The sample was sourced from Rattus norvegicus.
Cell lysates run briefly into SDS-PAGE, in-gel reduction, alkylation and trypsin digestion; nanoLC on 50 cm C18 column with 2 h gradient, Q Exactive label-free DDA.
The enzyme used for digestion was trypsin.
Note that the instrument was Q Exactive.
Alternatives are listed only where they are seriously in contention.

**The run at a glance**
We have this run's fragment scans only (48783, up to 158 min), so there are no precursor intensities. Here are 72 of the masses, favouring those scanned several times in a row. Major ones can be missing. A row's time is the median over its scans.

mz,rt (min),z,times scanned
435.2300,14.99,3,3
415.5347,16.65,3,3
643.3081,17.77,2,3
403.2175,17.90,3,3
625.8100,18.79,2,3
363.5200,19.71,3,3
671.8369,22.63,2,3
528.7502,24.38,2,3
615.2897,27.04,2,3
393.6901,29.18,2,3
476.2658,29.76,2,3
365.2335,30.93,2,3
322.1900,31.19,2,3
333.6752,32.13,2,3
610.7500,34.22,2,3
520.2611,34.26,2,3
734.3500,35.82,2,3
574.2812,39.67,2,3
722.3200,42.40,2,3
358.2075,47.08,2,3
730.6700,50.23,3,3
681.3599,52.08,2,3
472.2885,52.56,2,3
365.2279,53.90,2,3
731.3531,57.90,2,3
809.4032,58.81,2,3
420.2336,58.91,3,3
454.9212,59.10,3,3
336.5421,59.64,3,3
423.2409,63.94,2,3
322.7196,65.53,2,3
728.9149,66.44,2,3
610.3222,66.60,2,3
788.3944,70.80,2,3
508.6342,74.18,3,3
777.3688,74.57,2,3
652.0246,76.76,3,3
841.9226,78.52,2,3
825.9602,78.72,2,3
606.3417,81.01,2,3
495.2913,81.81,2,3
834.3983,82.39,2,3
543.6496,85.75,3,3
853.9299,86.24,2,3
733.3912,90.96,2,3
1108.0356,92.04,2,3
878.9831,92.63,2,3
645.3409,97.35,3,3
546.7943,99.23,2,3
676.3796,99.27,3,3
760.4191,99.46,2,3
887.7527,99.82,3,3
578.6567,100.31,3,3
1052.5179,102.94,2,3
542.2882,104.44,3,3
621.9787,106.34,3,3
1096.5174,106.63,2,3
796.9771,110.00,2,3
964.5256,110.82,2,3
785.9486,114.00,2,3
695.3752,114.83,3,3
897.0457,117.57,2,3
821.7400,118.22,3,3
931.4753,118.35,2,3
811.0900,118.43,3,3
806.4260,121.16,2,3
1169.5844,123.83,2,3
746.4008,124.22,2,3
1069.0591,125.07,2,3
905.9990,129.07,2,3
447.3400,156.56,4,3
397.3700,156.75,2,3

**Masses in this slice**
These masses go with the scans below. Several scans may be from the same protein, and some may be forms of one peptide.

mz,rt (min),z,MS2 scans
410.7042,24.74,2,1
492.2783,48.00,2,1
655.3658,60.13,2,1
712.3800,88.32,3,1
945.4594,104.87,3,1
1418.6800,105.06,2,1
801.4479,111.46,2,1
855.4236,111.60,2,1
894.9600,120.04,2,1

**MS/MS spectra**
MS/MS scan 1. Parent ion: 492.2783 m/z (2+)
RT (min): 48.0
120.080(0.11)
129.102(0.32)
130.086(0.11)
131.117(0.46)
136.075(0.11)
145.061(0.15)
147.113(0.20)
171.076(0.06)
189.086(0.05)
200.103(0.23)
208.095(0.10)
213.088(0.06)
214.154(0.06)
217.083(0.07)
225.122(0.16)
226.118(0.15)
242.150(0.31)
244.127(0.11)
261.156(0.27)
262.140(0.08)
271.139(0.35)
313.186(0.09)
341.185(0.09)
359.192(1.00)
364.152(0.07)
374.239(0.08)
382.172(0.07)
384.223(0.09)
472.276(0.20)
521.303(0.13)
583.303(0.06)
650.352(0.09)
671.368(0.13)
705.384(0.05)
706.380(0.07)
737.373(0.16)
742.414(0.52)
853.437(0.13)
Marked peaks:
* 147.113 = y1
* 262.140 = y2
* 359.192 = y3
* 472.276 = y4
* 671.368 = y6
* 742.414 = y7
* 242.150 = b2
* 313.186 = b3
* 384.223 = b4
* 129.102 = y1-H2O
* 130.086 = y1-NH3
* 244.127 = y2-H2O
* 341.185 = y3-H2O
* 583.303 = y5-NH3
* 853.437 = y8-NH3
* 225.122 = b2-NH3
* 214.154 = a2
* 200.103 = int(QA)
* 213.088 = int(PD)
* 271.139 = int(QAA)
Interpretation: LQAAQLPDK (very strong, 99%)
Source protein: Cd68 molecule (Cd68, F7F2B3)

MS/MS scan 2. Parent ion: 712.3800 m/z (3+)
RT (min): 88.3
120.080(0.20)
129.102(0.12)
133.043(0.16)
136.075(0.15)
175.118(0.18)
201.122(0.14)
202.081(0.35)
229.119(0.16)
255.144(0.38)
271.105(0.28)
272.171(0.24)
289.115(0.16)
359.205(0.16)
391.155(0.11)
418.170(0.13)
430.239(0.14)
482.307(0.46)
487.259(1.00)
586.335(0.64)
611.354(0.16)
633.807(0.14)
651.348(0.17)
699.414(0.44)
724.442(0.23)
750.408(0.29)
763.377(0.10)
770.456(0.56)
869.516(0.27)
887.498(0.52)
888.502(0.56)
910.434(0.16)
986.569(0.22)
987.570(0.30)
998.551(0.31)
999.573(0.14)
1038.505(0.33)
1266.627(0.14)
Marked peaks:
* 175.118 = y1
* 272.171 = y2
* 359.205 = y3
* 430.239 = y4
* 487.259 = y5
* 586.335 = y6
* 699.414 = y7
* 770.456 = y8
* 869.516 = y9
* 998.551 = y10
* 651.348 = b6
* 750.408 = b7
* 910.434 = b8
* 1038.505 = b9
* 1266.627 = b11
* 633.807 = b11++
* 255.144 = y2-NH3
* 201.122 = int(VE-CO)
* 229.119 = int(VE)
* 133.043 = Imm-C(cam)
Interpretation: LLHTADVC[Carbamidomethyl]QVEVALVGASPR (very strong, 99%)
Source protein: Glycosylated lysosomal membrane protein (Glmp, Q68FV6)
Probably co-isolated: SNSFVYLEPLPR, charge 2, m/z 711.37; its peaks: b2 202.081, b3 289.115, y4 482.307, y7 887.498, y8 986.569

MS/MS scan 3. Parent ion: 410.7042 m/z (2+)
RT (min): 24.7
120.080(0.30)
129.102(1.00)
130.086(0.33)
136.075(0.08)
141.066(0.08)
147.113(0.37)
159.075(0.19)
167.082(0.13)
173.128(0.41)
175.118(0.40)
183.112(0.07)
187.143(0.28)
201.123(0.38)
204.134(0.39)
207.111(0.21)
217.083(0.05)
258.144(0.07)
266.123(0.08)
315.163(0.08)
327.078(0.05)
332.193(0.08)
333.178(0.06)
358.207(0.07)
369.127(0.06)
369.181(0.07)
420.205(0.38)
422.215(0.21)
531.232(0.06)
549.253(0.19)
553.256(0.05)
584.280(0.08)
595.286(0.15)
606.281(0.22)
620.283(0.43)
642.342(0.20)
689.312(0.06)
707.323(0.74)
Marked peaks:
* 147.113 = y1
* 204.134 = y2
* 333.178 = y3
* 420.205 = y4
* 549.253 = y5
* 620.283 = y6
* 707.323 = y7
* 201.123 = b2
* 129.102 = y1-H2O
* 130.086 = y1-NH3
* 315.163 = y3-H2O
* 266.123 = y5-H2O++
* 689.312 = y7-H2O
* 183.112 = b2-H2O
* 173.128 = a2
* 141.066 = int(SA-H2O)
* 159.075 = int(SA)
* 217.083 = int(ES)
Interpretation: LSAESEGK (very strong, 99%)
Source protein: ATP-binding cassette, subfamily A (ABC1), member 8a (Abca8a, D3ZCF8)

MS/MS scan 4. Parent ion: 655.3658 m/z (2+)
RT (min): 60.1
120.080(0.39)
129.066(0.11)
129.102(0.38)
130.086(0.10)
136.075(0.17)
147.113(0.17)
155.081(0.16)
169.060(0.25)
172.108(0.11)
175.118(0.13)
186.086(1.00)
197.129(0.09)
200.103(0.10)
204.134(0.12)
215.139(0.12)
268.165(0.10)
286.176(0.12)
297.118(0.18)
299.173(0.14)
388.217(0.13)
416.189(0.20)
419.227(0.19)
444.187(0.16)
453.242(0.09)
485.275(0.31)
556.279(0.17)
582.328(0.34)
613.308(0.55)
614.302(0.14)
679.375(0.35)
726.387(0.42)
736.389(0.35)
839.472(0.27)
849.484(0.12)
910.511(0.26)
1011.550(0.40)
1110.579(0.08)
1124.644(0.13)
Marked peaks:
* 147.113 = y1
* 204.134 = y2
* 419.227 = y5
* 556.279 = y6
* 613.308 = y7
* 726.387 = y8
* 839.472 = y9
* 910.511 = y10
* 1011.550 = y11
* 1124.644 = y12
* 186.086 = b2
* 299.173 = b3
* 129.102 = y1-H2O
* 130.086 = y1-NH3
* 169.060 = b2-NH3
* 453.242 = b5-H2O
* 129.066 = int(GA)
* 197.129 = int(IT-H2O)
* 215.139 = int(IT)
* 268.165 = int(ITA-H2O)
* 286.176 = int(ITA)
Interpretation: GQITAILGHSGAGK (strong, 85%); GQITALLGHSGAGK (very weak, 15%)
Mass alone cannot separate the I and L versions.
Source protein: ATP-binding cassette, subfamily A (ABC1), member 8a (Abca8a, D3ZCF8)

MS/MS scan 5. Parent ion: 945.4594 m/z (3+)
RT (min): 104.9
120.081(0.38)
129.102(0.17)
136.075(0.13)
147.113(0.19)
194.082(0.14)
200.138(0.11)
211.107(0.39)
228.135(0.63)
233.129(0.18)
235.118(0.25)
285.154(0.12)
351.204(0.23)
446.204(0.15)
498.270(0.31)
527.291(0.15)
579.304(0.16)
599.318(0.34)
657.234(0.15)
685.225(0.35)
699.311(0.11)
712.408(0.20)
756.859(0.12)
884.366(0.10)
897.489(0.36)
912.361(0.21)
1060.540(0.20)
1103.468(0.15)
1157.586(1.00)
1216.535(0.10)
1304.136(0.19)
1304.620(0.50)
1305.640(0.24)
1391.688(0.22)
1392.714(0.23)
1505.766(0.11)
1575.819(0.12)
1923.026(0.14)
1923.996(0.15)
Marked peaks:
* 147.113 = y1
* 351.204 = y3
* 498.270 = y4
* 599.318 = y5
* 712.408 = y6
* 897.489 = y8
* 1060.540 = y9
* 1157.586 = y10
* 579.304 = y10++
* 1391.688 = y12
* 1575.819 = y14
* 1923.026 = y17
* 1304.136 = y24++
* 228.135 = b2
* 285.154 = b3
* 912.361 = b9
* 129.102 = y1-H2O
* 211.107 = b2-NH3
* 756.859 = b15-H2O++
* 200.138 = a2
* 884.366 = a9
* 235.118 = int(HP)
* 446.204 = int(PYGQ)
* 120.081 = Imm-F
* 136.075 = Imm-Y
Interpretation: VQGGC[Carbamidomethyl]DSAHPHLALSFPYGQLTFGFK (very strong, 99%)
Source protein: Cd68 molecule (Cd68, F7F2B3)

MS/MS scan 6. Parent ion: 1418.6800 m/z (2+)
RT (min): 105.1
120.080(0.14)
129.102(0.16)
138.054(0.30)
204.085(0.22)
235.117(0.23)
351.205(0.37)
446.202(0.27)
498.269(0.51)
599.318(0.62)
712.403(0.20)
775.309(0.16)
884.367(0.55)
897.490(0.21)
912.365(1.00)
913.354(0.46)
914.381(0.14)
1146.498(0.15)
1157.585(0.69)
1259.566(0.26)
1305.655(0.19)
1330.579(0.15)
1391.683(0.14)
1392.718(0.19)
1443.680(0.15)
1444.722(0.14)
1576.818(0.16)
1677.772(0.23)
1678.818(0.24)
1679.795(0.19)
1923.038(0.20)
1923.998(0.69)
Marked peaks:
* 351.205 = y3
* 498.269 = y4
* 599.318 = y5
* 712.403 = y6
* 897.490 = y8
* 1157.585 = y10
* 1391.683 = y12
* 1923.038 = y17
* 775.309 = b8
* 912.365 = b9
* 1259.566 = b12
* 1330.579 = b13
* 1443.680 = b14
* 1677.772 = b16
* 129.102 = y1-H2O
* 884.367 = a9
* 235.117 = int(HP)
* 446.202 = int(PYGQ)
* 120.080 = Imm-F
Interpretation: VQGGC[Carbamidomethyl]DSAHPHLALSFPYGQLTFGFK selected as M+2 (moderate, 80%); VQGGC[Carbamidomethyl]DSAHPHLALSFPYGQ[Deamidated]LTFGFK selected as M+1 (very weak, 10%)
A deamidated peptide is hard to tell from a heavier isotope of the unmodified one.
Source protein: Cd68 molecule (Cd68, F7F2B3)

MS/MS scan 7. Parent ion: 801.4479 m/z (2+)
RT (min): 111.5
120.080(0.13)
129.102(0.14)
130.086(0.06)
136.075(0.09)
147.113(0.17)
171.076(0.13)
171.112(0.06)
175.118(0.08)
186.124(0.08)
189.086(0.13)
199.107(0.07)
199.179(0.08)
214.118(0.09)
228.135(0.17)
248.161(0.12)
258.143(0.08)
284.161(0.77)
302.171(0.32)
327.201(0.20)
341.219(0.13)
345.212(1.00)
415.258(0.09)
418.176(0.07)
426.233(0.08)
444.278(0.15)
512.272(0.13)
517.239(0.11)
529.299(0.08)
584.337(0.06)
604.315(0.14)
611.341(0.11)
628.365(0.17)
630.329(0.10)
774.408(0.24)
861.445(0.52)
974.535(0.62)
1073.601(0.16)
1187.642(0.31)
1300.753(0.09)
Marked peaks:
* 147.113 = y1
* 248.161 = y2
* 345.212 = y3
* 444.278 = y4
* 604.315 = y5
* 774.408 = y7
* 861.445 = y8
* 974.535 = y9
* 1073.601 = y10
* 1187.642 = y11
* 189.086 = b2
* 302.171 = b3
* 415.258 = b4
* 529.299 = b5
* 628.365 = b6
* 129.102 = y1-H2O
* 130.086 = y1-NH3
* 327.201 = y3-H2O
* 171.076 = b2-H2O
* 284.161 = b3-H2O
* 512.272 = b5-NH3
* 611.341 = b6-NH3
* 171.112 = int(GL)
* 186.124 = int(NV-CO)
* 199.107 = int(PT)
* 214.118 = int(NV)
* 228.135 = int(LN)
* 258.143 = int(LSG)
* 341.219 = int(LLN)
* 418.176 = int(SGLC[Carbamidomethyl])
Interpretation: STLLNVLSGLC[Carbamidomethyl]VPTK (very strong, 99%)
Source protein: ATP-binding cassette, subfamily A (ABC1), member 8a (Abca8a, D3ZCF8)

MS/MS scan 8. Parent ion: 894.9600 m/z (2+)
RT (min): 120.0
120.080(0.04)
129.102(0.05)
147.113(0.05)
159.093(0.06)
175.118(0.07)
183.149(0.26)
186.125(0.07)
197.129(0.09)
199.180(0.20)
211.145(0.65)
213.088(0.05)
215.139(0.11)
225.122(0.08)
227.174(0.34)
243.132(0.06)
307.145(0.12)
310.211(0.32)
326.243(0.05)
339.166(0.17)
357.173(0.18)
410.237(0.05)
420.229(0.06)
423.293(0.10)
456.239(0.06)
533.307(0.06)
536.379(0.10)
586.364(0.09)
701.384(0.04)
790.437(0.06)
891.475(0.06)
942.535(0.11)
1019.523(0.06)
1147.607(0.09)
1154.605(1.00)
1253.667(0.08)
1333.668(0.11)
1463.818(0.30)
Marked peaks:
* 147.113 = y1
* 307.145 = y2
* 420.229 = y3
* 533.307 = y4
* 790.437 = y6
* 891.475 = y7
* 1019.523 = y8
* 1147.607 = y9
* 1333.668 = y10
* 243.132 = b2
* 357.173 = b3
* 456.239 = b4
* 129.102 = y1-H2O
* 225.122 = b2-H2O
* 339.166 = b3-H2O
* 215.139 = a2
* 159.093 = Imm-W
Interpretation: EINVWQQTWALLC[Carbamidomethyl]K (very strong, 99%)
Source protein: ATP-binding cassette, subfamily A (ABC1), member 8a (Abca8a, D3ZCF8)

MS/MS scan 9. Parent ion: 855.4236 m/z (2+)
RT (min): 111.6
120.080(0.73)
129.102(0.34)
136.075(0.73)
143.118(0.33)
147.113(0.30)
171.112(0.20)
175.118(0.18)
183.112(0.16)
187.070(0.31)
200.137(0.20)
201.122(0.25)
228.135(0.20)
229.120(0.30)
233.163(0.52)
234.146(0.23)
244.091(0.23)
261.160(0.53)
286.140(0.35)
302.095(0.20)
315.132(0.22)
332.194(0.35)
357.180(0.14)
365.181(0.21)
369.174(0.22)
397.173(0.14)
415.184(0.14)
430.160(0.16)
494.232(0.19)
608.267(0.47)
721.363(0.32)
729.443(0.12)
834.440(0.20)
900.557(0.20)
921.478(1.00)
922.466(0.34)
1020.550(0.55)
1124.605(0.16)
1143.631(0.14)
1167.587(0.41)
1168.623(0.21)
Marked peaks:
* 147.113 = y1
* 234.146 = y2
* 365.181 = y3
* 494.232 = y4
* 608.267 = y5
* 721.363 = y6
* 834.440 = y7
* 921.478 = y8
* 1020.550 = y9
* 1167.587 = y10
* 229.120 = b2
* 286.140 = b3
* 415.184 = b4
* 129.102 = y1-H2O
* 397.173 = b4-H2O
* 201.122 = a2
* 187.070 = int(GE)
* 228.135 = int(LN)
* 244.091 = int(NE)
* 315.132 = int(GEQ)
* 357.180 = int(LNE)
* 430.160 = int(DGEQ)
* 120.080 = Imm-F
Interpretation: LDGEQFVSLLNEMSK (very strong, 99%)
Source protein: ATP-binding cassette, subfamily A (ABC1), member 8a (Abca8a, D3ZCF8)

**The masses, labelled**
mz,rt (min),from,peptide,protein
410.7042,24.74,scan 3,LSAESEGK,Abca8a
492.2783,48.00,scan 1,LQAAQLPDK,Cd68
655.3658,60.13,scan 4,GQITAILGHSGAGK,Abca8a
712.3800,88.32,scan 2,LLHTADVC[Carbamidomethyl]QVEVALVGASPR,Glmp
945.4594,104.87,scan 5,VQGGC[Carbamidomethyl]DSAHPHLALSFPYGQLTFGFK,Cd68
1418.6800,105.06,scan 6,VQGGC[Carbamidomethyl]DSAHPHLALSFPYGQLTFGFK selected as M+2 (uncertain),Cd68
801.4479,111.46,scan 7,STLLNVLSGLC[Carbamidomethyl]VPTK,Abca8a
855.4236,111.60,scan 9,LDGEQFVSLLNEMSK,Abca8a
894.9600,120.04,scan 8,EINVWQQTWALLC[Carbamidomethyl]K,Abca8a

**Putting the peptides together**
- Scans 1, 5 and 6: 2 peptides of Cd68 molecule (Cd68, F7F2B3). These scans cover residues 170-195 and 310-318 of its 367 residues.
- Scans 3, 4, 7, 8 and 9: 5 peptides of ATP-binding cassette, subfamily A (ABC1), member 8a (Abca8a, D3ZCF8). These scans cover residues 14-27, 515-543, 742-749 and 821-835 of its 1624 residues.